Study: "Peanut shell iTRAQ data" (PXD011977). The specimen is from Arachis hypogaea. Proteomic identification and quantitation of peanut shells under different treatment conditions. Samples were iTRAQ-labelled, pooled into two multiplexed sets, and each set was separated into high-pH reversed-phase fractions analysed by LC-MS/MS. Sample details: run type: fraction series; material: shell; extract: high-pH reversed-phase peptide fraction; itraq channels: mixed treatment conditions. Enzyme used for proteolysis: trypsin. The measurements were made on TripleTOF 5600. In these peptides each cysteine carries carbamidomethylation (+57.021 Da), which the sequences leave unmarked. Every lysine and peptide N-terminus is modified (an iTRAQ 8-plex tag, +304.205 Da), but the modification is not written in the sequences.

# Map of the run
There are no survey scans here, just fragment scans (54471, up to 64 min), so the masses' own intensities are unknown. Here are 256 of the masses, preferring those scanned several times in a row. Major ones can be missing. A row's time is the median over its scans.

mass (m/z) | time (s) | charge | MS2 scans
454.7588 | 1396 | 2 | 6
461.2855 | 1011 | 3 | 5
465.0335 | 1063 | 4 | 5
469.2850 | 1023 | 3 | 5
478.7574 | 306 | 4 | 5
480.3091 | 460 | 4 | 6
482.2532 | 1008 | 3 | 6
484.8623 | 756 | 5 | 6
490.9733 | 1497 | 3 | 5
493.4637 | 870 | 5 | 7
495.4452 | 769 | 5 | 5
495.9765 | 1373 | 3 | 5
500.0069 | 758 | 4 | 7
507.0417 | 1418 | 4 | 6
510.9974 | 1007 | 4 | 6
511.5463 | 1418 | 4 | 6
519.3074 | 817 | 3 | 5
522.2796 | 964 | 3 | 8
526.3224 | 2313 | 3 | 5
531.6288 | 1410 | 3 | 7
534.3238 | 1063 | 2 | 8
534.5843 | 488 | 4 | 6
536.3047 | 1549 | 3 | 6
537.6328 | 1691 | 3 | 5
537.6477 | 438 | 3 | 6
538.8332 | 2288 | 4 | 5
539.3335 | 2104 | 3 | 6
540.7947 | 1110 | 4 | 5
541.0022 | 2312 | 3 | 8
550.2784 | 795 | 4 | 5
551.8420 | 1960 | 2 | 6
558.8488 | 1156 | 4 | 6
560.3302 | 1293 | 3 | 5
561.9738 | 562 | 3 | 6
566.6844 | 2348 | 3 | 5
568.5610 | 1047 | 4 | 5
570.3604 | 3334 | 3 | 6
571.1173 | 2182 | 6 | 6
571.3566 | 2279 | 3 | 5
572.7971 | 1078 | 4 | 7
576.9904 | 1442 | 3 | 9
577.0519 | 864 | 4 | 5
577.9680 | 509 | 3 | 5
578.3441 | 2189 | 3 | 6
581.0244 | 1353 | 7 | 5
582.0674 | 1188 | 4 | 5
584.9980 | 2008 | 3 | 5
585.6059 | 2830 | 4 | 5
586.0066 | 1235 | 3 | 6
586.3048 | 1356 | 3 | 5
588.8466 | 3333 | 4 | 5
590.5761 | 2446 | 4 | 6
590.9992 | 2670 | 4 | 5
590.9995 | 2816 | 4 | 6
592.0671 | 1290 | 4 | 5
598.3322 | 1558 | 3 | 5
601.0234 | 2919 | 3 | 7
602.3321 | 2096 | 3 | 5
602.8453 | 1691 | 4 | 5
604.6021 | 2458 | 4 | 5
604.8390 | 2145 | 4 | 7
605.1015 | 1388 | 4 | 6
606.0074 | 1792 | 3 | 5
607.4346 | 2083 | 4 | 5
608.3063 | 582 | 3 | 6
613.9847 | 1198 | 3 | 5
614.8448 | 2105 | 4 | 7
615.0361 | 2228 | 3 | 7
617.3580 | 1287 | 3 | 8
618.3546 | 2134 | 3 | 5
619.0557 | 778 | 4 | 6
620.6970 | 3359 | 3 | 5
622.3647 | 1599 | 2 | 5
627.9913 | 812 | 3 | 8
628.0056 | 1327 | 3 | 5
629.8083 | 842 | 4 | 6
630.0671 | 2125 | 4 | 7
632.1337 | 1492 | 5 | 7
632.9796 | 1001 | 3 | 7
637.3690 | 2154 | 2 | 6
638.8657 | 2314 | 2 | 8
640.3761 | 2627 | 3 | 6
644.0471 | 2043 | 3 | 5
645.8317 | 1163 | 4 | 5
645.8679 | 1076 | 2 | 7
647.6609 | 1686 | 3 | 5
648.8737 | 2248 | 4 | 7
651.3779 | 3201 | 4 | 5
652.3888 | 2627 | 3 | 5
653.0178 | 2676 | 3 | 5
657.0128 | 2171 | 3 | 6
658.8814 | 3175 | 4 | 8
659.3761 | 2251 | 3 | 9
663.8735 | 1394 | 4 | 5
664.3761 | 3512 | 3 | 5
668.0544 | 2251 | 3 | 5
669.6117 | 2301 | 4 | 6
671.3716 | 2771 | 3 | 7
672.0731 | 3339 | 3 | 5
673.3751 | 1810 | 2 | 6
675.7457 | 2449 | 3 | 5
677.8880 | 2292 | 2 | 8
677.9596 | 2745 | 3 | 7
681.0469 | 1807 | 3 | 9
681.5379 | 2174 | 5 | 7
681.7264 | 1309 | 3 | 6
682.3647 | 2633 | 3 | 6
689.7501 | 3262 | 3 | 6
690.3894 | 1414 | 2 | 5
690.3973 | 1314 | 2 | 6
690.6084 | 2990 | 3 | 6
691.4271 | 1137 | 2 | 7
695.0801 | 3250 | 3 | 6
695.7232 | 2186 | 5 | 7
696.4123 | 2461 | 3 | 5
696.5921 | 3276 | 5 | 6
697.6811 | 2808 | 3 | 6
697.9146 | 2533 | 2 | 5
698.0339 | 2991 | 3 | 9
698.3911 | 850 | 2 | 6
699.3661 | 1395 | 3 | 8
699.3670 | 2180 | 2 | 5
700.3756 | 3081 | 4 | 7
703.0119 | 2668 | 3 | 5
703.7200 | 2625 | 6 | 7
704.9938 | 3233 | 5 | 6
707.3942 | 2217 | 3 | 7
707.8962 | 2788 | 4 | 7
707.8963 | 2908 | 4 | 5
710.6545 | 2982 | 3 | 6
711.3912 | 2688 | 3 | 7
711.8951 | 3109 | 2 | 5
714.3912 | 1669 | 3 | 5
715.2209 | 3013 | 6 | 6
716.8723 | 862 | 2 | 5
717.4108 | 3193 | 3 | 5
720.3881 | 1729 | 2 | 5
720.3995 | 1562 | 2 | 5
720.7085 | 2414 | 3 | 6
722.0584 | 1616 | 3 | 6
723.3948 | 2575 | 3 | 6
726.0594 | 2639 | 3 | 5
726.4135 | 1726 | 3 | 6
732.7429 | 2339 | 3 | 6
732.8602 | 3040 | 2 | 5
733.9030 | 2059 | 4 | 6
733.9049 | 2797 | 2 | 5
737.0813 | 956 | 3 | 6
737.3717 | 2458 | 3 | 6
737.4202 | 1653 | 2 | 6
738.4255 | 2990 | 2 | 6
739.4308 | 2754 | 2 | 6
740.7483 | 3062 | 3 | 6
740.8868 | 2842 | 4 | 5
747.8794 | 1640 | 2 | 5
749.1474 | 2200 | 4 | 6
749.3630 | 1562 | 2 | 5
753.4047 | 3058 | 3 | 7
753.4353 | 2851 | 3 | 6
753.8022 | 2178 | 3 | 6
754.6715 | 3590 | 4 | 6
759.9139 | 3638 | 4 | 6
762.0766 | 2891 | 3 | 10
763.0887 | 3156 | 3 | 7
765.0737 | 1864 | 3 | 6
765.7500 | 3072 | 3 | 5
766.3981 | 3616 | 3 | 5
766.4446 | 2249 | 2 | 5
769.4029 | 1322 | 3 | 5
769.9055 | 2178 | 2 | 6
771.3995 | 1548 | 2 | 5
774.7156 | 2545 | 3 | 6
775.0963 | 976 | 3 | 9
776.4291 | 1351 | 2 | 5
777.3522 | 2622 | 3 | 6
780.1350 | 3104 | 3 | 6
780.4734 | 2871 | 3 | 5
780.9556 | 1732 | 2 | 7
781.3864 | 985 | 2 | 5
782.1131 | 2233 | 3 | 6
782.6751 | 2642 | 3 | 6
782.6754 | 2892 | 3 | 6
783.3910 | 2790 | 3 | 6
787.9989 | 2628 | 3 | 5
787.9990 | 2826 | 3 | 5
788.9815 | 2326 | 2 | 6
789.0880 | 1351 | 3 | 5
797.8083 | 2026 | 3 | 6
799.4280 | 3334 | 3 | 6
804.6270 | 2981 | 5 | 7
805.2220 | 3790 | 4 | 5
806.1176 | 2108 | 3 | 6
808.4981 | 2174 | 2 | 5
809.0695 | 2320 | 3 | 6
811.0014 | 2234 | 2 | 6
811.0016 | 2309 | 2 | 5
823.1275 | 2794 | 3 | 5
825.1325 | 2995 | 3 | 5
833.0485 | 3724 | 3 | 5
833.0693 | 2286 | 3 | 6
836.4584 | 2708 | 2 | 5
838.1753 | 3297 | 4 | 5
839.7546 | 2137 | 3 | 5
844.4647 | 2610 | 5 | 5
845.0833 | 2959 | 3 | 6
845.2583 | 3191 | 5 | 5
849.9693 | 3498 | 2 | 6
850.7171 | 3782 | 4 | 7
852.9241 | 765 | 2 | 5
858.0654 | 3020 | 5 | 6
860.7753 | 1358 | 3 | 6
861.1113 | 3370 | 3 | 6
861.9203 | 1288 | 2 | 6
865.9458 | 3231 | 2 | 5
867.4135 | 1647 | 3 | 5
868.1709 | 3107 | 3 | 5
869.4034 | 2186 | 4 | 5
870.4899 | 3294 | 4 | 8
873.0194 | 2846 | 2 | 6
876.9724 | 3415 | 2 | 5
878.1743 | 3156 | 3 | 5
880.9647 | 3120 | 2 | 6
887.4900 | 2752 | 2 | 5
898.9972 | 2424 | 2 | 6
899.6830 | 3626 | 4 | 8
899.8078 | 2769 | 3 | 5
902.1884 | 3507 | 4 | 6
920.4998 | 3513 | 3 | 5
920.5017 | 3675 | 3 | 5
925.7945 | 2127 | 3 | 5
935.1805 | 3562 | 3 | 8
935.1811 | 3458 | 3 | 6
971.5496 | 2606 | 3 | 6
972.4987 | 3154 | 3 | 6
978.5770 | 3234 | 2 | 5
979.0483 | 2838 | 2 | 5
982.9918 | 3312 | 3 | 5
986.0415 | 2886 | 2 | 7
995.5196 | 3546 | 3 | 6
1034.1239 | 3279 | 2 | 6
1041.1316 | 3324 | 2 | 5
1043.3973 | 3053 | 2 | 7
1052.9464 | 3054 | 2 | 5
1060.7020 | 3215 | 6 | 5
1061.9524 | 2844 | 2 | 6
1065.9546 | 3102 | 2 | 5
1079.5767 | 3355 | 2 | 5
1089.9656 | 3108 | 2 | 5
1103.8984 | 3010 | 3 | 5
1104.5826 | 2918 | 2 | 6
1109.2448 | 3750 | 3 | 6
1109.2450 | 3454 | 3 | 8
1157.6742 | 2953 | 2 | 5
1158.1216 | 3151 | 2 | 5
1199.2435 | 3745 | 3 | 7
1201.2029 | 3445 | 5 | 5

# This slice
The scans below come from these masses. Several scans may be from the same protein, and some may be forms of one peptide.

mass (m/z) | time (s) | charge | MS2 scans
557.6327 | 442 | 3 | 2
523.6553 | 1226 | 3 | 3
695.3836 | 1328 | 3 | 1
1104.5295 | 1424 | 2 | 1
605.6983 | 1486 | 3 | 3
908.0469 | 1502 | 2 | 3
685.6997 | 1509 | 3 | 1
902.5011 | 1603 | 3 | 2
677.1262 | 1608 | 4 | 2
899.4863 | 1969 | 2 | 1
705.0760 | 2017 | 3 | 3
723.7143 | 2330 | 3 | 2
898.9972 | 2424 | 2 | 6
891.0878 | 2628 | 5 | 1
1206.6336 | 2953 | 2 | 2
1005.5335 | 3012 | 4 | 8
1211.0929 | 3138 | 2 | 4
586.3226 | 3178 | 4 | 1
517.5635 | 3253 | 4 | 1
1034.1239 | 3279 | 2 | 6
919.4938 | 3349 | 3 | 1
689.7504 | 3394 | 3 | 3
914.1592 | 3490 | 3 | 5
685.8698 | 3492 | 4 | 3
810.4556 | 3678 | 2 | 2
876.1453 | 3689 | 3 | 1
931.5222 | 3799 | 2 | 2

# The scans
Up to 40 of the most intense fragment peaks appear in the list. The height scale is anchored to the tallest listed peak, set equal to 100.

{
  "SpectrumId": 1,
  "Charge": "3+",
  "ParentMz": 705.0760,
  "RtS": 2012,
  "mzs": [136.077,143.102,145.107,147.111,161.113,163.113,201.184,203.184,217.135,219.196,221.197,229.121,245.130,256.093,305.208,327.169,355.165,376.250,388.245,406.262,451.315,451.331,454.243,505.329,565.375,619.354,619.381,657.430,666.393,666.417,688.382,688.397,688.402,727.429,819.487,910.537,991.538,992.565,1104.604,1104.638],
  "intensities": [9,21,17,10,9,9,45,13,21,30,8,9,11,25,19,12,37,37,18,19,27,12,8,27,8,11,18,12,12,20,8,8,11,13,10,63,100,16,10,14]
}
Possible sequences:
- TVNSLGDLVPFTNK (prob. 99%)
Protein: allene-oxide cyclase (Ahy_Scaffold8g108482, A0A444WNM3)
Ion assignments:
| m/z | ion |
|---|---|
| 217.135 | int(PF-CO) |
| 245.130 | int(PF) |
| 406.262 | b1 |
| 451.315 | y1 |
| 505.329 | b2 |
| 619.354 | y8²⁺ |
| 619.381 | b3 |
| 666.417 | y3 |
| 688.397 | b4-H2O |
| 819.487 | b5 |
| 910.537 | y5 |
| 991.538 | b7 |
| 992.565 | y6-NH3 |
| 1104.604 | b8 |

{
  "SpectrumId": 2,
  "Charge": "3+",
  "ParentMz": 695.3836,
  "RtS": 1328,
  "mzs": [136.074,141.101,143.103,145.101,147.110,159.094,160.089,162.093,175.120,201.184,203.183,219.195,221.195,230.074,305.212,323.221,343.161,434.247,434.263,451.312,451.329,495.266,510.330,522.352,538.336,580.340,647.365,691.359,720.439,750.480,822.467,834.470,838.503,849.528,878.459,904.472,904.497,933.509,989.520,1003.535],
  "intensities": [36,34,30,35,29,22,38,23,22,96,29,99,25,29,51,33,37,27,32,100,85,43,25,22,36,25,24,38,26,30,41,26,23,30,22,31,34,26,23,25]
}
Possible sequences:
- EQELNAM[+15.9949]VVEGIK (prob. 99%)
Protein: Uncharacterized protein (Ahy_A04g017756, A0A445DBY4)
Ion assignments:
| m/z | ion |
|---|---|
| 305.212 | intact tag |
| 434.247 | b1 |
| 451.312 | y1 |
| 691.359 | b3 |
| 750.480 | y4 |
| 849.528 | y5 |
| 989.520 | b6 |

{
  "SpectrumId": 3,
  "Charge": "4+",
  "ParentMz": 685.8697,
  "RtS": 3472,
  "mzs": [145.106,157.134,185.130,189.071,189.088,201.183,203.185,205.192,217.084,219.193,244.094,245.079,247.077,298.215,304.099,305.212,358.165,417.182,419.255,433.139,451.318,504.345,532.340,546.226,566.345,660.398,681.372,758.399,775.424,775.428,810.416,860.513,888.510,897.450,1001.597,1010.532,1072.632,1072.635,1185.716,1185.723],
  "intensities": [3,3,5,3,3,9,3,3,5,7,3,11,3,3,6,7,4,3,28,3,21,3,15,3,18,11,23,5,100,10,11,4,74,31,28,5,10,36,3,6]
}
Possible sequences:
- NLQDIIAILGMDELSEDDK (prob. 99%)
Protein: ATP synthase subunit beta (Ahy_B09g099922, A0A444XW75)
Ion assignments:
| m/z | ion |
|---|---|
| 157.134 | int(IA-CO) |
| 185.130 | int(IA) |
| 189.071 | int(GM) |
| 189.088 | int(SE-CO) |
| 217.084 | int(SE) |
| 244.094 | int(QD) |
| 245.079 | int(DE) |
| 298.215 | int(IIA) |
| 304.099 | int(GMD) |
| 305.212 | intact tag |
| 417.182 | int(LGMD) |
| 419.255 | b1 |
| 433.139 | int(GMDE) |
| 451.318 | y1 |
| 504.345 | a2 |
| 532.340 | b2 |
| 566.345 | y2 |
| 660.398 | b3 |
| 681.372 | y3 |
| 758.399 | b4-NH3 |
| 775.424 | b4 |
| 810.416 | y4 |
| 860.513 | a5 |
| 888.510 | b5 |
| 897.450 | y5 |
| 1001.597 | b6 |
| 1010.532 | y6 |
| 1072.632 | b7 |
| 1185.716 | b8 |

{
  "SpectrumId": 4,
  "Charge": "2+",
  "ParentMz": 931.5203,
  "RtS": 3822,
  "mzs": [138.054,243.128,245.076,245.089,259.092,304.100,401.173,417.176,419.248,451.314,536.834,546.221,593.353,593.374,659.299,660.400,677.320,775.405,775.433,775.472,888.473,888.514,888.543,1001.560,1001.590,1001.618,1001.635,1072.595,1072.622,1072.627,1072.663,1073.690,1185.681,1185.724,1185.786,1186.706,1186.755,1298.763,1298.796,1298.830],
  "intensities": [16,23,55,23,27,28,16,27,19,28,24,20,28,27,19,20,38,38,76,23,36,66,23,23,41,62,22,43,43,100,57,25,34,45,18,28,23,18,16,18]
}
Against scan 3, the neutral mass is about 878.42 Da lighter. Recurring here: scan 3's b1, b3, b4, b5, b6, b7 and b8.
Possible sequences:
- NLQDIIAILGMDEL (prob. 99%)
Protein: ATP synthase subunit beta (Ahy_B09g099922, A0A444XW75)
Ion assignments:
| m/z | ion |
|---|---|
| 419.248 | b1 |
| 546.221 | y5-H2O |
| 659.299 | y6-H2O |
| 660.400 | b3 |
| 677.320 | y6 |
| 775.433 | b4 |
| 888.514 | b5 |
| 1001.590 | b6 |
| 1072.627 | b7 |
| 1185.724 | b8 |
| 1298.796 | b9 |

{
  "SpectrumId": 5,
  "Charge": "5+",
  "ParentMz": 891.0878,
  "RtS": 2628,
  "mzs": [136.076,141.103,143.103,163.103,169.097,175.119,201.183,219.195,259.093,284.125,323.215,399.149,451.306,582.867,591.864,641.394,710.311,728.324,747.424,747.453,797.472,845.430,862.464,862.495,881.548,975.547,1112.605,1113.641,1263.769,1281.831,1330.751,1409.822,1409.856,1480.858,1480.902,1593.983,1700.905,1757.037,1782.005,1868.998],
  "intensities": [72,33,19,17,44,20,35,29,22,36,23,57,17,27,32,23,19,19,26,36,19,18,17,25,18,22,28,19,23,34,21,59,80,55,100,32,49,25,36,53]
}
Possible sequences:
- KGSITSVQAIYVPADDLTDPAPATTFAHLDATTVLSR (prob. 90%)
Protein: ATP synthase subunit beta (Ahy_B09g099922, A0A444XW75)
Ion assignments:
| m/z | ion |
|---|---|
| 136.076 | imm(Y) |
| 141.103 | int(PA-CO) |
| 169.097 | int(PA) |
| 175.119 | y1 |
| 284.125 | int(PAD) |
| 399.149 | int(PADD) |
| 582.867 | b6-H2O²⁺ |
| 591.864 | b6²⁺ |
| 641.394 | b7²⁺ |
| 747.424 | y7 |
| 845.430 | y8-NH3 |
| 862.464 | y8 |
| 975.547 | y9 |
| 1112.605 | y10 |
| 1263.769 | b7-H2O |
| 1409.856 | b8 |
| 1480.902 | b9 |
| 1593.983 | b10 |
| 1700.905 | y16 |
| 1757.037 | b11 |
| 1868.998 | y18 |

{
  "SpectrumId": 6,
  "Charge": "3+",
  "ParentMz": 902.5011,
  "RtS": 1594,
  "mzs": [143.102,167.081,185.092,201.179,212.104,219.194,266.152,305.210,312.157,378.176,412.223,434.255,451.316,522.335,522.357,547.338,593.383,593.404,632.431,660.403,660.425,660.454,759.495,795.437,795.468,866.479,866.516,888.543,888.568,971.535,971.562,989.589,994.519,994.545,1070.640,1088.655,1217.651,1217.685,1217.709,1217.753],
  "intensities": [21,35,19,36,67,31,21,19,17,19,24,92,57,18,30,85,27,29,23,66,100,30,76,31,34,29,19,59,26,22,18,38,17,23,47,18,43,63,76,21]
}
Possible sequences:
- ELIVETVEPNPSVQASDAAK (prob. 99%)
Protein: allene-oxide cyclase (Ahy_Scaffold8g108482, A0A444WNM3)
Ion assignments:
| m/z | ion |
|---|---|
| 167.081 | int(PS-H2O) |
| 185.092 | int(PS) |
| 212.104 | int(PN) |
| 305.210 | intact tag |
| 434.255 | b1 |
| 451.316 | y1 |
| 522.357 | y2 |
| 547.338 | b2 |
| 593.383 | y3 |
| 632.431 | a3 |
| 660.425 | b3 |
| 759.495 | b4 |
| 795.437 | y5 |
| 866.479 | y6 |
| 888.543 | b5 |
| 971.562 | b6-H2O |
| 989.589 | b6 |
| 994.545 | y7 |
| 1070.640 | b7-H2O |
| 1088.655 | b7 |
| 1217.685 | b8 |

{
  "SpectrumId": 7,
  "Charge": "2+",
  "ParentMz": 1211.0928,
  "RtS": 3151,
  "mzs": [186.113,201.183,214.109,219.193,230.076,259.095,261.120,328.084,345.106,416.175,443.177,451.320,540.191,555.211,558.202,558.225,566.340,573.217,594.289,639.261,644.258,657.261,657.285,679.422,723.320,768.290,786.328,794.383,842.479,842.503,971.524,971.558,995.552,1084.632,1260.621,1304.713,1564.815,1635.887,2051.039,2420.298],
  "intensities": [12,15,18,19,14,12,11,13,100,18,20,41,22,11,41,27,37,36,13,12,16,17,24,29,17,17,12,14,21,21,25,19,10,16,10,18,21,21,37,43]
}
Possible sequences: not identified

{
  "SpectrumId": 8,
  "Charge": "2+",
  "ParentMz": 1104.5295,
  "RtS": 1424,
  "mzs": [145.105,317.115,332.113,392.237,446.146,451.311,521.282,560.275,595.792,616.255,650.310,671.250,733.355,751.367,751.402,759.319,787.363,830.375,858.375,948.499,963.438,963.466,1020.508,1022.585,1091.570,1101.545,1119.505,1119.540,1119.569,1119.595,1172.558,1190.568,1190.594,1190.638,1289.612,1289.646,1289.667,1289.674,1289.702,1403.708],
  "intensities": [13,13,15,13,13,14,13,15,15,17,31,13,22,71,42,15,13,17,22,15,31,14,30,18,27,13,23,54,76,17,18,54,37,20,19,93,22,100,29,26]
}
Possible sequences:
- SEETPN[+0.9840]GVAVNSDELEAAA (prob. 85%)
- another sequence or form (prob. 15%)
Protein: Localized to the inner membrane of the chloroplast (Ahy_A07g034901, A0A445CD23)
Ion assignments:
| m/z | ion |
|---|---|
| 392.237 | b1 |
| 446.146 | int(NSDE) |
| 521.282 | b2 |
| 733.355 | b4-H2O |
| 751.367 | b4 |
| 963.466 | b6 |
| 1101.545 | b8-H2O |
| 1119.540 | b8 |
| 1172.558 | b9-H2O |
| 1190.594 | b9 |
| 1289.646 | b10 |
| 1403.708 | b11 |

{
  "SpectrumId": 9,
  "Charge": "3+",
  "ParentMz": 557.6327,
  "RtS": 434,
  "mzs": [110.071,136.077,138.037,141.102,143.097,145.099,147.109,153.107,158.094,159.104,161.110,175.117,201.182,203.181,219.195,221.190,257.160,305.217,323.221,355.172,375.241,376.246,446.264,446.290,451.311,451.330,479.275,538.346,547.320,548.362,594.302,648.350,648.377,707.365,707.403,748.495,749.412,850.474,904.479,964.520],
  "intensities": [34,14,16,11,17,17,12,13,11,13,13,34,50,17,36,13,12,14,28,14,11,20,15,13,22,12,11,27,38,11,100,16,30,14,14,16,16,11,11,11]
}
Possible sequences:
- SSDLNTTTTATVR (prob. 99%)
Protein: DM2 domain-containing protein (Ahy_B05g079524, A0A444ZA24)
Ion assignments:
| m/z | ion |
|---|---|
| 158.094 | y1-NH3 |
| 175.117 | y1 |
| 257.160 | y2-NH3 |
| 375.241 | y3 |
| 446.264 | y4 |
| 479.275 | b2 |
| 547.320 | y5 |
| 594.302 | b3 |
| 648.377 | y6 |
| 749.412 | y7 |
| 850.474 | y8 |
| 904.479 | b6-H2O |
| 964.520 | y9 |

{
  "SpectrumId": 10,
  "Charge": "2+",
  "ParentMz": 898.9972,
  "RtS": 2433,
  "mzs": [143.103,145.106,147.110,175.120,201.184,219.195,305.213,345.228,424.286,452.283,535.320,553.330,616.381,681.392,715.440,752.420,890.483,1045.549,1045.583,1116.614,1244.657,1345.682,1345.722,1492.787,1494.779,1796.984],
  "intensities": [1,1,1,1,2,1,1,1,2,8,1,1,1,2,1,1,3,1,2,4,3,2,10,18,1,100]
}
Possible sequences:
- FTQANSEVSALLGR (prob. 99%)
Protein: ATP synthase subunit beta (Ahy_B09g099922, A0A444XW75)
Ion assignments:
| m/z | ion |
|---|---|
| 175.120 | y1 |
| 305.213 | intact tag |
| 345.228 | y3 |
| 424.286 | a1 |
| 452.283 | b1 |
| 535.320 | b2-H2O |
| 553.330 | b2 |
| 616.381 | y6 |
| 681.392 | b3 |
| 715.440 | y7 |
| 752.420 | b4 |
| 890.483 | precursor-NH3²⁺ |
| 1045.549 | y10 |
| 1116.614 | y11 |
| 1244.657 | y12 |
| 1345.722 | y13 |
| 1796.984 | precursor |

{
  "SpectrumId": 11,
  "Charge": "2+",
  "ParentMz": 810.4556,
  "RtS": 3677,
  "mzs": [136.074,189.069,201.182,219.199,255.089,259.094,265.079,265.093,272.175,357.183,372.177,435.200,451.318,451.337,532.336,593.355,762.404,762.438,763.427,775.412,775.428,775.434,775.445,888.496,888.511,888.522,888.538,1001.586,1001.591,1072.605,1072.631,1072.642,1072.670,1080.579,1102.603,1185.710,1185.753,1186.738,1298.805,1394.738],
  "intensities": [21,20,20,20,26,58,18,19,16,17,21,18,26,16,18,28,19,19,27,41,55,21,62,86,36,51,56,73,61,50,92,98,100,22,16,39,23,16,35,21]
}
Relative to scan 4, the neutral mass is about 242.13 Da lighter. Recurring here: that scan's b4, b5, b6, b7, b8 and b9.
Possible sequences:
- NLQDIIAILGMD (prob. 99%)
Protein: ATP synthase subunit beta (Ahy_B09g099922, A0A444XW75)
Ion assignments:
| m/z | ion |
|---|---|
| 532.336 | b2 |
| 775.428 | b4 |
| 888.511 | b5 |
| 1001.591 | b6 |
| 1072.631 | b7 |
| 1185.710 | b8 |
| 1298.805 | b9 |

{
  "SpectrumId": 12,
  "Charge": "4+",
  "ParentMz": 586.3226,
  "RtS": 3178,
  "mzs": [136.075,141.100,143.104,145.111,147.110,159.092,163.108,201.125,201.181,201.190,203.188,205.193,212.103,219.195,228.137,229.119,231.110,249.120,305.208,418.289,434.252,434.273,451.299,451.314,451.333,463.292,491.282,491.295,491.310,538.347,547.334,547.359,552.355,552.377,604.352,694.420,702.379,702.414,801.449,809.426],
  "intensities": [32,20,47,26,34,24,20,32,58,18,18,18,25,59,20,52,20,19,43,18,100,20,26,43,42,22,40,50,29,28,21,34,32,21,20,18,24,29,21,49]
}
Possible sequences:
- ELFDLDTFTGFTVTK (prob. 90%)
Protein: DM2 domain-containing protein (Ahy_B05g079524, A0A444ZA24)
Ion assignments:
| m/z | ion |
|---|---|
| 305.208 | intact tag |
| 434.252 | b1 |
| 451.314 | y1 |
| 547.334 | b2 |
| 552.355 | y2 |
| 809.426 | b4 |

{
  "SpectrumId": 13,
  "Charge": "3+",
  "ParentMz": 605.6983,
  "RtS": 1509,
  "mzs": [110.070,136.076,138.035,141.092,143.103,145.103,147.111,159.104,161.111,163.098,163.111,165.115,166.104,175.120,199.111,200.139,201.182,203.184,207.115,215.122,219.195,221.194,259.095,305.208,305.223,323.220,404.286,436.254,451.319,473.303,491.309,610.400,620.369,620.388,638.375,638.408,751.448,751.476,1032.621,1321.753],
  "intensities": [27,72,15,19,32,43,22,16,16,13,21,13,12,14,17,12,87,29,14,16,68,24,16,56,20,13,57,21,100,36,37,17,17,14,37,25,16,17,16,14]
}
Possible sequences:
- VSFISTPTNIK (prob. 99%)
Protein: Uncharacterized protein (Ahy_A04g017756, A0A445DBY4)
Ion assignments:
| m/z | ion |
|---|---|
| 404.286 | b1 |
| 451.319 | y1 |
| 473.303 | b2-H2O |
| 491.309 | b2 |
| 620.369 | b3-H2O |
| 638.375 | b3 |
| 751.476 | b4 |

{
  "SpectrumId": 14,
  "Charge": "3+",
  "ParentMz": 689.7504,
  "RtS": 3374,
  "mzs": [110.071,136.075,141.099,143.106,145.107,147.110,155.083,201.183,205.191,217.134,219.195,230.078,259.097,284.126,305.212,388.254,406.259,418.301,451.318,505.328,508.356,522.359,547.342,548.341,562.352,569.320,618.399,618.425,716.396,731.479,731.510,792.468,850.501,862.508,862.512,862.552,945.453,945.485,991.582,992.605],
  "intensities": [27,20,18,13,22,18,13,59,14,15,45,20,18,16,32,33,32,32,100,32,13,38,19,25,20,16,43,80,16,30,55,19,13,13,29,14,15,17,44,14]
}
Possible sequences:
- TVLIMELIN[+0.9840]NVAK (prob. 60%)
- TVLIMELINN[+0.9840]VAK (prob. 35%)
Protein: ATP synthase subunit beta (Ahy_B09g099922, A0A444XW75)
Ion assignments, assuming the first:
| m/z | ion |
|---|---|
| 305.212 | intact tag |
| 406.259 | b1 |
| 451.318 | y1 |
| 505.328 | b2 |
| 522.359 | y2 |
| 731.510 | b4 |
| 850.501 | y5 |
| 862.552 | b5 |
| 991.582 | b6 |

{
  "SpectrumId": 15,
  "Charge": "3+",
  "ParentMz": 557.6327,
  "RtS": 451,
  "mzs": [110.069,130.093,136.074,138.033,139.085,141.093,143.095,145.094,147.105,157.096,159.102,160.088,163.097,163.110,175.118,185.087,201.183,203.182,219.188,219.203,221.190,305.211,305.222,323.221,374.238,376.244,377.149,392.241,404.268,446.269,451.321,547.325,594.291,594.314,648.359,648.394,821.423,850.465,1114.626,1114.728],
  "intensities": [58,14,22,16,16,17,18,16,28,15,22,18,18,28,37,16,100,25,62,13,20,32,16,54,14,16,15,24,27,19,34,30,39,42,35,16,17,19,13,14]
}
The same precursor as scan 9 and at about the same time. Recurring here: that scan's b3, y1, y4, y5 and y8.
Possible sequences:
- SSDLNTTTTATVR (prob. 99%)
Protein: DM2 domain-containing protein (Ahy_B05g079524, A0A444ZA24)
Ion assignments:
| m/z | ion |
|---|---|
| 175.118 | y1 |
| 305.211 | intact tag |
| 392.241 | b1 |
| 446.269 | y4 |
| 547.325 | y5 |
| 594.314 | b3 |
| 648.359 | y6 |
| 821.423 | b5 |
| 850.465 | y8 |

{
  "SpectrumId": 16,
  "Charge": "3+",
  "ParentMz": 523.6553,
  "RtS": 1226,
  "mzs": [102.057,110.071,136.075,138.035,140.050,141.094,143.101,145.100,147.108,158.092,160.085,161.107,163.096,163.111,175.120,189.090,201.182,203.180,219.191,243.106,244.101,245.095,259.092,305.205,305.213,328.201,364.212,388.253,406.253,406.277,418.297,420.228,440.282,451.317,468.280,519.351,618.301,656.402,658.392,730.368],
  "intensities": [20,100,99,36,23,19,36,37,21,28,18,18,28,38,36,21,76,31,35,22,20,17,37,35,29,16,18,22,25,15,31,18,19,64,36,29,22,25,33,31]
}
Possible sequences:
- TLHAALLAEGIR (prob. 90%)
Protein: glucan endo-1,3-beta-D-glucosidase (Ahy_A04g017157, A0A445DA68)
Ion assignments:
| m/z | ion |
|---|---|
| 102.057 | imm(E) |
| 110.071 | imm(H) |
| 158.092 | y1-NH3 |
| 175.120 | y1 |
| 305.213 | intact tag |
| 328.201 | y3-NH3 |
| 406.253 | b1 |
| 519.351 | b2 |
| 656.402 | b3 |
| 658.392 | y6 |

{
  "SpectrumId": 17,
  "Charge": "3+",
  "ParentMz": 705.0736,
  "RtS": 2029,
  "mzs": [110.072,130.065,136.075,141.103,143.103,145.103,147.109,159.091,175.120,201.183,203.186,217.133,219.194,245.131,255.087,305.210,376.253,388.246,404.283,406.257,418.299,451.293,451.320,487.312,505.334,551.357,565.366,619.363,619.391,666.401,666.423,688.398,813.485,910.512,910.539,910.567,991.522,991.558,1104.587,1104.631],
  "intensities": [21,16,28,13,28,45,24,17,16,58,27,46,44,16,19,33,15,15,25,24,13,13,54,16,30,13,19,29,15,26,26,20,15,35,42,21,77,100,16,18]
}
The same precursor as scan 1 and at about the same time. Recurring here: that scan's b1, b2, b7, y1, y3 and y5.
Possible sequences:
- TVNSLGDLVPFTNK (prob. 99%)
Protein: allene-oxide cyclase (Ahy_Scaffold8g108482, A0A444WNM3)
Ion assignments:
| m/z | ion |
|---|---|
| 406.257 | b1 |
| 451.320 | y1 |
| 487.312 | b2-H2O |
| 505.334 | b2 |
| 565.366 | y2 |
| 619.363 | b3 |
| 666.401 | y3 |
| 688.398 | b4-H2O |
| 813.485 | y4 |
| 910.539 | y5 |
| 991.522 | b7 |
| 1104.631 | b8 |

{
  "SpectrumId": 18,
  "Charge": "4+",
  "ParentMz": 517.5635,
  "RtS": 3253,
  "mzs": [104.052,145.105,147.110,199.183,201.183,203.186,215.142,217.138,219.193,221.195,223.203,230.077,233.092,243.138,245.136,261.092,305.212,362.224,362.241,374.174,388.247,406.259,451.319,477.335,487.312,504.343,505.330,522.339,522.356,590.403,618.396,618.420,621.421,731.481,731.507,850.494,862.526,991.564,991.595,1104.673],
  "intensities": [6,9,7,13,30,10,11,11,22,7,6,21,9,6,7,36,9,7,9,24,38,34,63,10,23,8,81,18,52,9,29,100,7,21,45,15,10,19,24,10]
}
Possible sequences:
- TVLIMELIN[+0.9840]NVAK (prob. 55%)
- TVLIMELINN[+0.9840]VAK (prob. 40%)
Protein: ATP synthase subunit beta (Ahy_B09g099922, A0A444XW75)
Ion assignments, assuming the first:
| m/z | ion |
|---|---|
| 104.052 | imm(M) |
| 230.077 | int(N[+0.9840]N) |
| 261.092 | int(ME) |
| 305.212 | intact tag |
| 374.174 | int(IME) |
| 406.259 | b1 |
| 451.319 | y1 |
| 477.335 | a2 |
| 487.312 | b2-H2O |
| 504.343 | y2-H2O |
| 505.330 | b2 |
| 522.356 | y2 |
| 618.420 | b3 |
| 621.421 | y3 |
| 731.507 | b4 |
| 850.494 | y5 |
| 862.526 | b5 |
| 991.595 | b6 |
| 1104.673 | b7 |

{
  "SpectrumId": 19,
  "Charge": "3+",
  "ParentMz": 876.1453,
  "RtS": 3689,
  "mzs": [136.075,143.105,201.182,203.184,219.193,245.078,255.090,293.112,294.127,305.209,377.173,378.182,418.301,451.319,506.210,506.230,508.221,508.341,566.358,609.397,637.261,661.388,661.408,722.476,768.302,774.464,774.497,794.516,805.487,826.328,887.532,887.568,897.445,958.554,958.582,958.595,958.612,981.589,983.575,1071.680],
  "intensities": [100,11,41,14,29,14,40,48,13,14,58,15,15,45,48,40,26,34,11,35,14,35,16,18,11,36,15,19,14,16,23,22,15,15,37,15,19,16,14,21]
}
Against scan 3, this peptide measures about 114.04 Da lighter. Shared peaks include that scan's y1 and y5. Moved by the same mass: scan 3's b2 to 418.301 (b1 here), b4 to 661.388 (b3 here), b5 to 774.464 (b4 here), b7 to 958.582 (b6 here), b8 to 1071.680 (b7 here).
Possible sequences:
- LQDIIAILGMDELSEDDK (prob. 80%)
- another sequence or form (prob. 20%)
Protein: ATP synthase subunit beta (Ahy_B09g099922, A0A444XW75), if the peptide is right
Ion assignments:
| m/z | ion |
|---|---|
| 418.301 | b1 |
| 451.319 | y1 |
| 661.388 | b3 |
| 774.464 | b4 |
| 897.445 | y5 |
| 958.582 | b6 |
| 1071.680 | b7 |

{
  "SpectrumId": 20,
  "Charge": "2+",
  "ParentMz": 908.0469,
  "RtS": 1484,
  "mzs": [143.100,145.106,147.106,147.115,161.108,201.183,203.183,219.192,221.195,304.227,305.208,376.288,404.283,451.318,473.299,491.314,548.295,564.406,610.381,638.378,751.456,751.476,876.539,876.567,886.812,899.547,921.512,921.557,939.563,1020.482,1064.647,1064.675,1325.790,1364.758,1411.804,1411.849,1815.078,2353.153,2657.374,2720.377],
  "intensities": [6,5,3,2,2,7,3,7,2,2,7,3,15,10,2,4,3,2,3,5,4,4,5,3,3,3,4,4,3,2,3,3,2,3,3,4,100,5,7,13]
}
Same neutral mass as scan 13, in a different charge state and at about the same time. Shared peaks include that scan's b1, b2, b3 and y1.
Possible sequences:
- VSFISTPTNIK (prob. 99%)
Protein: Uncharacterized protein (Ahy_A04g017756, A0A445DBY4)
Ion assignments:
| m/z | ion |
|---|---|
| 376.288 | a1 |
| 404.283 | b1 |
| 451.318 | y1 |
| 473.299 | b2-H2O |
| 491.314 | b2 |
| 564.406 | y2 |
| 610.381 | a3 |
| 638.378 | b3 |
| 751.456 | b4 |
| 876.539 | y5 |
| 899.547 | precursor-NH3²⁺ |
| 939.563 | b6 |
| 1364.758 | b10 |
| 1411.804 | y10 |
| 1815.078 | precursor |

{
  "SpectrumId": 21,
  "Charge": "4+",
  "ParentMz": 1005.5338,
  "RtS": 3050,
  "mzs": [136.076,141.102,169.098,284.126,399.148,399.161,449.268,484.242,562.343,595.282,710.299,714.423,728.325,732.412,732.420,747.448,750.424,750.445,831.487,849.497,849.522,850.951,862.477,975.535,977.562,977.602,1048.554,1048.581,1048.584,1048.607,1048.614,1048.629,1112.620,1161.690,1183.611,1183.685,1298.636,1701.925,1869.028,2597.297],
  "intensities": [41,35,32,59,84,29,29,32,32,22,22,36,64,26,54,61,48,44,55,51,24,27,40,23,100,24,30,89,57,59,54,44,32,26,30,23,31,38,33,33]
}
Compared with scan 5, this peptide measures about 432.30 Da lighter. Shared peaks include that scan's y8, y9 and y10. Shifted by that mass: scan 5's b8 to 977.562 (b7 here), b9 to 1048.584 (b8 here), b10 to 1161.690 (b9 here).
Possible sequences:
- GSITSVQAIYVPADDLTDPAPATTFAHLDATTVLSR (prob. 90%)
Protein: ATP synthase subunit beta (Ahy_B09g099922, A0A444XW75)
Ion assignments:
| m/z | ion |
|---|---|
| 136.076 | imm(Y) |
| 141.102 | int(PA-CO) |
| 169.098 | int(PA) |
| 284.126 | int(PAD) |
| 399.148 | int(PADD) |
| 449.268 | b2 |
| 562.343 | b3 |
| 732.420 | b5-H2O |
| 747.448 | y7 |
| 750.424 | b5 |
| 831.487 | b6-H2O |
| 849.497 | b6 |
| 850.951 | y16²⁺ |
| 862.477 | y8 |
| 975.535 | y9 |
| 977.562 | b7 |
| 1048.584 | b8 |
| 1112.620 | y10 |
| 1161.690 | b9 |
| 1298.636 | y25²⁺ |

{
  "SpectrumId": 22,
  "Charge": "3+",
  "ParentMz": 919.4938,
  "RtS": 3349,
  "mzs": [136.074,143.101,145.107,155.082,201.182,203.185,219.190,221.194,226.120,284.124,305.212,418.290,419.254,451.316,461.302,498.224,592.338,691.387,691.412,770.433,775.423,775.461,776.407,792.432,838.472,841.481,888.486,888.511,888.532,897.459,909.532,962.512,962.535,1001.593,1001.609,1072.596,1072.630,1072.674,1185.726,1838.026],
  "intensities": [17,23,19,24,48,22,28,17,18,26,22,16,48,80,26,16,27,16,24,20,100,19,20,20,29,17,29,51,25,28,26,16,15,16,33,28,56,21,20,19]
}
Against scan 3, the neutral mass is about 16.01 Da heavier. Shared peaks include scan 3's b1, b4, b5, b6, b7, b8, y1 and y5.
Possible sequences:
- NLQDIIAILGM[+15.9949]DELSEDDK (prob. 90%)
Protein: ATP synthase subunit beta (Ahy_B09g099922, A0A444XW75)
Ion assignments:
| m/z | ion |
|---|---|
| 305.212 | intact tag |
| 419.254 | b1 |
| 451.316 | y1 |
| 775.423 | b4 |
| 888.511 | b5 |
| 897.459 | y5 |
| 1001.593 | b6 |
| 1072.630 | b7 |
| 1185.726 | b8 |

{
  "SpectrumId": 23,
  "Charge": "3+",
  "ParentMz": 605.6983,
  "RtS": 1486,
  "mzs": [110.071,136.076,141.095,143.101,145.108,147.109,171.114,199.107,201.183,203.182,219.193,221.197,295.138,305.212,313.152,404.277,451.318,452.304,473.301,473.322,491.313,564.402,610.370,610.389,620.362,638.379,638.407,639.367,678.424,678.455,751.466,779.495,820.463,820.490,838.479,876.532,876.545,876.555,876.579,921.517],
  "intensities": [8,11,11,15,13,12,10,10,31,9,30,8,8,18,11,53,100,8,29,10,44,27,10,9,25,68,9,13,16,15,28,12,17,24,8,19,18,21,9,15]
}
The same precursor as scan 13 and at about the same time. Recurring here: that scan's b1, b2, b3, b4 and y1.
Possible sequences:
- VSFISTPTNIK (prob. 99%)
Protein: Uncharacterized protein (Ahy_A04g017756, A0A445DBY4)
Ion assignments:
| m/z | ion |
|---|---|
| 171.114 | int(TP-CO) |
| 199.107 | int(TP) |
| 295.138 | int(PTN-H2O) |
| 305.212 | intact tag |
| 313.152 | int(PTN) |
| 404.277 | b1 |
| 451.318 | y1 |
| 473.301 | b2-H2O |
| 491.313 | b2 |
| 564.402 | y2 |
| 610.389 | a3 |
| 638.379 | b3 |
| 751.466 | b4 |
| 779.495 | y4 |
| 820.490 | b5-H2O |
| 876.545 | y5 |

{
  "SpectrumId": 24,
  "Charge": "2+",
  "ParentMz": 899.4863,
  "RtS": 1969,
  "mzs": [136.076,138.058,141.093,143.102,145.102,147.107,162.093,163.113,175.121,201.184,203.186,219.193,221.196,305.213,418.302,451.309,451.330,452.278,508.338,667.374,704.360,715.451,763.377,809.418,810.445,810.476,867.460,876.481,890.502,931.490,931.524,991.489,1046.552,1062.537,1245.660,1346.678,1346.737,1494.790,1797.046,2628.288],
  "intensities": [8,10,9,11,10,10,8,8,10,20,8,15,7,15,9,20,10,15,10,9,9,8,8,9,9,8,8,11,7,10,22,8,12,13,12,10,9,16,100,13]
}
Compared with scan 10, this peptide measures about 0.98 Da heavier. The peaks in common include that scan's b1, y1 and y7. Shifted by that mass: scan 10's y12 to 1245.660, y13 to 1346.678.
Possible sequences:
- FTQAN[+0.9840]SEVSALLGR (prob. 85%)
- another sequence or form (prob. 15%)
Protein: ATP synthase subunit beta (Ahy_B09g099922, A0A444XW75)
Ion assignments:
| m/z | ion |
|---|---|
| 175.121 | y1 |
| 305.213 | intact tag |
| 452.278 | b1 |
| 715.451 | y7 |
| 867.460 | b5 |
| 890.502 | precursor-H2O²⁺ |
| 931.524 | y9 |
| 1046.552 | y10 |
| 1245.660 | y12 |
| 1346.678 | y13 |

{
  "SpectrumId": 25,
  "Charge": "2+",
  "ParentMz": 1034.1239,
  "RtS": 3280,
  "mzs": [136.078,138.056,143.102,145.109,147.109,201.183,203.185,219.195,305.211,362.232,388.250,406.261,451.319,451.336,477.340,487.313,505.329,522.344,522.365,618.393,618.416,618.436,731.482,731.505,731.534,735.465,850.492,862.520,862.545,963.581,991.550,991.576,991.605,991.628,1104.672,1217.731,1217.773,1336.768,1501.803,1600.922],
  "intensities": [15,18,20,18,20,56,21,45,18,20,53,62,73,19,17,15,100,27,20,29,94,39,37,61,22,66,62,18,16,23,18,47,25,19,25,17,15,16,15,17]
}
Possible sequences:
- TVLIMELIN[+0.9840]NVAK (prob. 98%)
Protein: ATP synthase subunit beta (Ahy_B09g099922, A0A444XW75)
Ion assignments:
| m/z | ion |
|---|---|
| 305.211 | intact tag |
| 406.261 | b1 |
| 451.319 | y1 |
| 477.340 | a2 |
| 487.313 | b2-H2O |
| 505.329 | b2 |
| 522.365 | y2 |
| 618.416 | b3 |
| 731.505 | b4 |
| 735.465 | y4 |
| 850.492 | y5 |
| 862.545 | b5 |
| 963.581 | y6 |
| 991.576 | b6 |
| 1104.672 | b7 |
| 1217.731 | b8 |
| 1336.768 | y9 |

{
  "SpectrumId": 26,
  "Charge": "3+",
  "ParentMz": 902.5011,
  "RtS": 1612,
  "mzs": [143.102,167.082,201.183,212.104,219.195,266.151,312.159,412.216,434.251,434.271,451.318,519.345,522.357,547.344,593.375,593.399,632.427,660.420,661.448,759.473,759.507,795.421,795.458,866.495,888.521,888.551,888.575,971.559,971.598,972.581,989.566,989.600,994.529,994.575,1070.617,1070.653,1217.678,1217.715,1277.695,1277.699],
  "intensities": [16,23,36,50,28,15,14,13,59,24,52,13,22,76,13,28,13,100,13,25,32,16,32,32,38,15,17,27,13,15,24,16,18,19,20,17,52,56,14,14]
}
The same precursor as scan 6 and at about the same time. The peaks in common include that scan's b2, b3, b6, b8, y1, y2, y6 and y7.
Possible sequences:
- ELIVETVEPNPSVQASDAAK (prob. 99%)
Protein: allene-oxide cyclase (Ahy_Scaffold8g108482, A0A444WNM3)
Ion assignments:
| m/z | ion |
|---|---|
| 212.104 | int(PN) |
| 412.216 | int(PSVQ) |
| 434.251 | b1 |
| 451.318 | y1 |
| 519.345 | a2 |
| 522.357 | y2 |
| 547.344 | b2 |
| 593.399 | y3 |
| 632.427 | a3 |
| 660.420 | b3 |
| 795.458 | y5 |
| 866.495 | y6 |
| 888.521 | b5 |
| 971.559 | b6-H2O |
| 989.566 | b6 |
| 994.529 | y7 |
| 1070.653 | b7-H2O |
| 1217.678 | b8 |
| 1277.699 | y10 |

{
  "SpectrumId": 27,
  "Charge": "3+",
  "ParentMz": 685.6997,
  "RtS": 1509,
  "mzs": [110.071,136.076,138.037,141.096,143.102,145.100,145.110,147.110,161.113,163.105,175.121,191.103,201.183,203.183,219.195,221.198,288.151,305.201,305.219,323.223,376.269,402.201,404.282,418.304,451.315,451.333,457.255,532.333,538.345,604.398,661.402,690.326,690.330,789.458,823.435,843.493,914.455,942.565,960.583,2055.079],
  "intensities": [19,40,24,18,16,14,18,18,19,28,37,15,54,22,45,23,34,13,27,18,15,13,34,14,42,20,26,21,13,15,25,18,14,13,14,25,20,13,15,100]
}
Possible sequences:
- VQELSVYEINERDR as its M+1 isotope (prob. 50%)
- VQELSVYEIN[+0.9840]ERDR (prob. 35%)
Protein: allene-oxide cyclase (Ahy_Scaffold8g108482, A0A444WNM3)
Ion assignments, assuming the first:
| m/z | ion |
|---|---|
| 136.076 | imm(Y) |
| 175.121 | y1 |
| 288.151 | y4²⁺ |
| 404.282 | b1 |
| 532.333 | b2 |
| 661.402 | b3 |
| 843.493 | b5-H2O |
| 914.455 | y7-NH3 |
| 942.565 | b6-H2O |
| 960.583 | b6 |

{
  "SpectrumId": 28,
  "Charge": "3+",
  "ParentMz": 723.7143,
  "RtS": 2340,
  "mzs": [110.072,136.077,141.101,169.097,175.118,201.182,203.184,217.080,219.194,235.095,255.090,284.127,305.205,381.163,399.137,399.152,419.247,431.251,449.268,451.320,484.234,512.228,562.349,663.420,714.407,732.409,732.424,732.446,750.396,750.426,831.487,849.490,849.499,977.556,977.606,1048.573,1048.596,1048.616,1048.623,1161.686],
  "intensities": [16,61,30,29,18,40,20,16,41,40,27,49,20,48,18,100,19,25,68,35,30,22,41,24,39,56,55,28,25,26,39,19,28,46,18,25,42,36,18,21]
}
Against scan 21, this peptide measures about 1849.99 Da lighter. Recurring here: scan 21's b2, b3, b5, b6, b7, b8 and b9.
Possible sequences:
- GSITSVQAIYVPADDLTD (prob. 90%)
Protein: ATP synthase subunit beta (Ahy_B09g099922, A0A444XW75)
Ion assignments:
| m/z | ion |
|---|---|
| 136.077 | imm(Y) |
| 217.080 | y2-H2O |
| 235.095 | y2 |
| 399.152 | int(PADD) |
| 431.251 | b2-H2O |
| 449.268 | b2 |
| 562.349 | b3 |
| 732.424 | b5-H2O |
| 750.426 | b5 |
| 831.487 | b6-H2O |
| 849.499 | b6 |
| 977.556 | b7 |
| 1048.596 | b8 |
| 1161.686 | b9 |

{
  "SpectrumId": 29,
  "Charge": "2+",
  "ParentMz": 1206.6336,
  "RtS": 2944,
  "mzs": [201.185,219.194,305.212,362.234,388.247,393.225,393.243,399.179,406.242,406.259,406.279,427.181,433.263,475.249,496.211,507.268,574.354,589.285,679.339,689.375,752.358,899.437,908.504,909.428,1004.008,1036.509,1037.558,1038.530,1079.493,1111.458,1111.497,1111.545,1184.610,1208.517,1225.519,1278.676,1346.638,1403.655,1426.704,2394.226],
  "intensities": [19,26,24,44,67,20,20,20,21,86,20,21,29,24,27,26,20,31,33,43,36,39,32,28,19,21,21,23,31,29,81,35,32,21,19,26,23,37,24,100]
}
Possible sequences: none found

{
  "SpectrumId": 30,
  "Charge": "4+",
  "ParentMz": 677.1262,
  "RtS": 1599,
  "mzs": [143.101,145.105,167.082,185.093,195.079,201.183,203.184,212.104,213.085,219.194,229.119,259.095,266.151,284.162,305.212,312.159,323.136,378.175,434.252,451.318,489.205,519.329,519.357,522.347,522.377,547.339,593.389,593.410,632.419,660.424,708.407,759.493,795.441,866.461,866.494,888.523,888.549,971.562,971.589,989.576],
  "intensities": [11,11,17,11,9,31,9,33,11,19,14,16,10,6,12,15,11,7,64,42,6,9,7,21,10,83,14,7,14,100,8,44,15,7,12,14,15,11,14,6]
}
The same neutral mass as scan 6, at another charge and at about the same time. Shared peaks include that scan's b4, b5, b6, y1, y2, y3, y5 and y6.
Possible sequences:
- ELIVETVEPNPSVQASDAAK (prob. 99%)
Protein: allene-oxide cyclase (Ahy_Scaffold8g108482, A0A444WNM3)
Ion assignments:
| m/z | ion |
|---|---|
| 167.082 | int(PS-H2O) |
| 185.093 | int(PS) |
| 212.104 | int(PN) |
| 229.119 | int(VE) |
| 305.212 | intact tag |
| 434.252 | b1 |
| 451.318 | y1 |
| 522.347 | y2 |
| 547.339 | b2 |
| 593.389 | y3 |
| 632.419 | a3 |
| 660.424 | b3 |
| 708.407 | y4 |
| 759.493 | b4 |
| 795.441 | y5 |
| 866.494 | y6 |
| 888.523 | b5 |
| 971.562 | b6-H2O |
| 989.576 | b6 |

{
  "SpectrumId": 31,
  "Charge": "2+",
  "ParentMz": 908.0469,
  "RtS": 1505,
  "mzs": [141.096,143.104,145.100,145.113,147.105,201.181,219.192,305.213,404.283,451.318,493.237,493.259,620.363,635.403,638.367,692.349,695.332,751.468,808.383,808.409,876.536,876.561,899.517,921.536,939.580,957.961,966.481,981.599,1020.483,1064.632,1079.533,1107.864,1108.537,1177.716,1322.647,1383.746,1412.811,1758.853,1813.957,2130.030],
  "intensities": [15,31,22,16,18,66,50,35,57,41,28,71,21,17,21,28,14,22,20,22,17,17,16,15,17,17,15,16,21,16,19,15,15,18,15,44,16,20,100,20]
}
The same precursor as scan 20 and at about the same time. Shared peaks include scan 20's b1, b4 and y1.
Possible sequences:
- VSFISTPTNIK (prob. 99%)
Protein: Uncharacterized protein (Ahy_A04g017756, A0A445DBY4)
Ion assignments:
| m/z | ion |
|---|---|
| 305.213 | intact tag |
| 404.283 | b1 |
| 451.318 | y1 |
| 751.468 | b4 |
| 921.536 | b6-H2O |
| 1064.632 | y7 |
| 1177.716 | y8 |

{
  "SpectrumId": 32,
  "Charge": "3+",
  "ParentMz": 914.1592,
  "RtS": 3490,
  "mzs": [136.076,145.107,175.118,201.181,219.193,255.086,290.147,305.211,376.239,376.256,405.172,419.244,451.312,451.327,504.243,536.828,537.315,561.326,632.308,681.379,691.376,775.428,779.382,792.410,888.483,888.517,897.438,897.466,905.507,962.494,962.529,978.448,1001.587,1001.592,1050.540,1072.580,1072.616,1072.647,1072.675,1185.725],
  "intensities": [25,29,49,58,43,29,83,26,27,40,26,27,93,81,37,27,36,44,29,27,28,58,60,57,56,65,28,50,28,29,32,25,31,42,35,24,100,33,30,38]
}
Same neutral mass as scan 3, in a different charge state and at about the same time. The peaks in common include that scan's b4, b5, b6, b7, b8, y1, y3 and y5.
Possible sequences:
- NLQDIIAILGMDELSEDDK (prob. 90%)
Protein: ATP synthase subunit beta (Ahy_B09g099922, A0A444XW75)
Ion assignments:
| m/z | ion |
|---|---|
| 305.211 | intact tag |
| 451.312 | y1 |
| 681.379 | y3 |
| 775.428 | b4 |
| 792.410 | y4-H2O |
| 888.517 | b5 |
| 897.438 | y5 |
| 1001.592 | b6 |
| 1072.616 | b7 |
| 1185.725 | b8 |

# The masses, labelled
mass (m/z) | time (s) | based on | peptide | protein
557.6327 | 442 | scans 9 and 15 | SSDLNTTTTATVR | DM2 domain-containing protein (A0A444ZA24)
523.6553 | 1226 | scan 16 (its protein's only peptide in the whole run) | TLHAALLAEGIR | glucan endo-1,3-beta-D-glucosidase (A0A445DA68) (rests on one peptide)
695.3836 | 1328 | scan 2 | EQELNAM[+15.9949]VVEGIK | Uncharacterized protein (A0A445DBY4)
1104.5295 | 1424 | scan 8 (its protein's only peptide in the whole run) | SEETPN[+0.9840]GVAVNSDELEAAA | Localized to the inner membrane of the chloroplast (A0A445CD23) (rests on one peptide)
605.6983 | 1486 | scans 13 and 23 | VSFISTPTNIK | Uncharacterized protein (A0A445DBY4)
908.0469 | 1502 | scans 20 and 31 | VSFISTPTNIK | Uncharacterized protein (A0A445DBY4)
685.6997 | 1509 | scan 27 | VQELSVYEINERDR as its M+1 isotope (uncertain) | allene-oxide cyclase (A0A444WNM3)
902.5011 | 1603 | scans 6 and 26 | ELIVETVEPNPSVQASDAAK | allene-oxide cyclase (A0A444WNM3)
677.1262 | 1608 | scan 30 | ELIVETVEPNPSVQASDAAK | allene-oxide cyclase (A0A444WNM3)
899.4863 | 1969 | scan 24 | FTQAN[+0.9840]SEVSALLGR | ATP synthase subunit beta (A0A444XW75)
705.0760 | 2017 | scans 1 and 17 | TVNSLGDLVPFTNK | allene-oxide cyclase (A0A444WNM3)
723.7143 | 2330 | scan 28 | GSITSVQAIYVPADDLTD | ATP synthase subunit beta (A0A444XW75)
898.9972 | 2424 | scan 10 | FTQANSEVSALLGR | ATP synthase subunit beta (A0A444XW75)
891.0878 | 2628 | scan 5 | KGSITSVQAIYVPADDLTDPAPATTFAHLDATTVLSR | ATP synthase subunit beta (A0A444XW75)
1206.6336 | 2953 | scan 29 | not assigned | -
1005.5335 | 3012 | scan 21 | GSITSVQAIYVPADDLTDPAPATTFAHLDATTVLSR | ATP synthase subunit beta (A0A444XW75)
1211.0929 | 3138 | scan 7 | not assigned | -
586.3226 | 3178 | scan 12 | ELFDLDTFTGFTVTK | DM2 domain-containing protein (A0A444ZA24)
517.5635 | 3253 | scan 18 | TVLIMELIN[+0.9840]NVAK (site uncertain) | ATP synthase subunit beta (A0A444XW75)
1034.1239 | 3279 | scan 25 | TVLIMELIN[+0.9840]NVAK | ATP synthase subunit beta (A0A444XW75)
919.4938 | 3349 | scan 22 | NLQDIIAILGM[+15.9949]DELSEDDK | ATP synthase subunit beta (A0A444XW75)
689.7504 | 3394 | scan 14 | TVLIMELIN[+0.9840]NVAK (site uncertain) | ATP synthase subunit beta (A0A444XW75)
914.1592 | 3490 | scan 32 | NLQDIIAILGMDELSEDDK | ATP synthase subunit beta (A0A444XW75)
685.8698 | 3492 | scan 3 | NLQDIIAILGMDELSEDDK | ATP synthase subunit beta (A0A444XW75)
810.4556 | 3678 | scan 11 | NLQDIIAILGMD | ATP synthase subunit beta (A0A444XW75)
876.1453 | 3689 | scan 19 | LQDIIAILGMDELSEDDK (uncertain) | ATP synthase subunit beta (A0A444XW75), if the peptide is right
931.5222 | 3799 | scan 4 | NLQDIIAILGMDEL | ATP synthase subunit beta (A0A444XW75)

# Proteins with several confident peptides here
- Scans 1, 6, 17, 26, 27 and 30: 3 peptides of allene-oxide cyclase (Ahy_Scaffold8g108482, A0A444WNM3). These scans cover residues 132-145, 157-170 and 271-290 of its 303 residues.
- Scans 2, 13, 20, 23 and 31: 2 peptides of Uncharacterized protein (Ahy_A04g017756, A0A445DBY4). These scans cover residues 41-51 and 258-270 of its 755 residues.
- Scans 3, 4, 5, 10, 11, 14, 18, 21, 22, 24, 25, 28 and 32: 8 peptides of ATP synthase subunit beta (Ahy_B09g099922, A0A444XW75). These scans cover residues 252-264, 352-365, 392-428 and 474-492 of its 570 residues. Scan 19 may belong here too.
- Scans 9, 12 and 15: 2 peptides of DM2 domain-containing protein (Ahy_B05g079524, A0A444ZA24). These scans cover residues 17-29 and 358-372 of its 383 residues.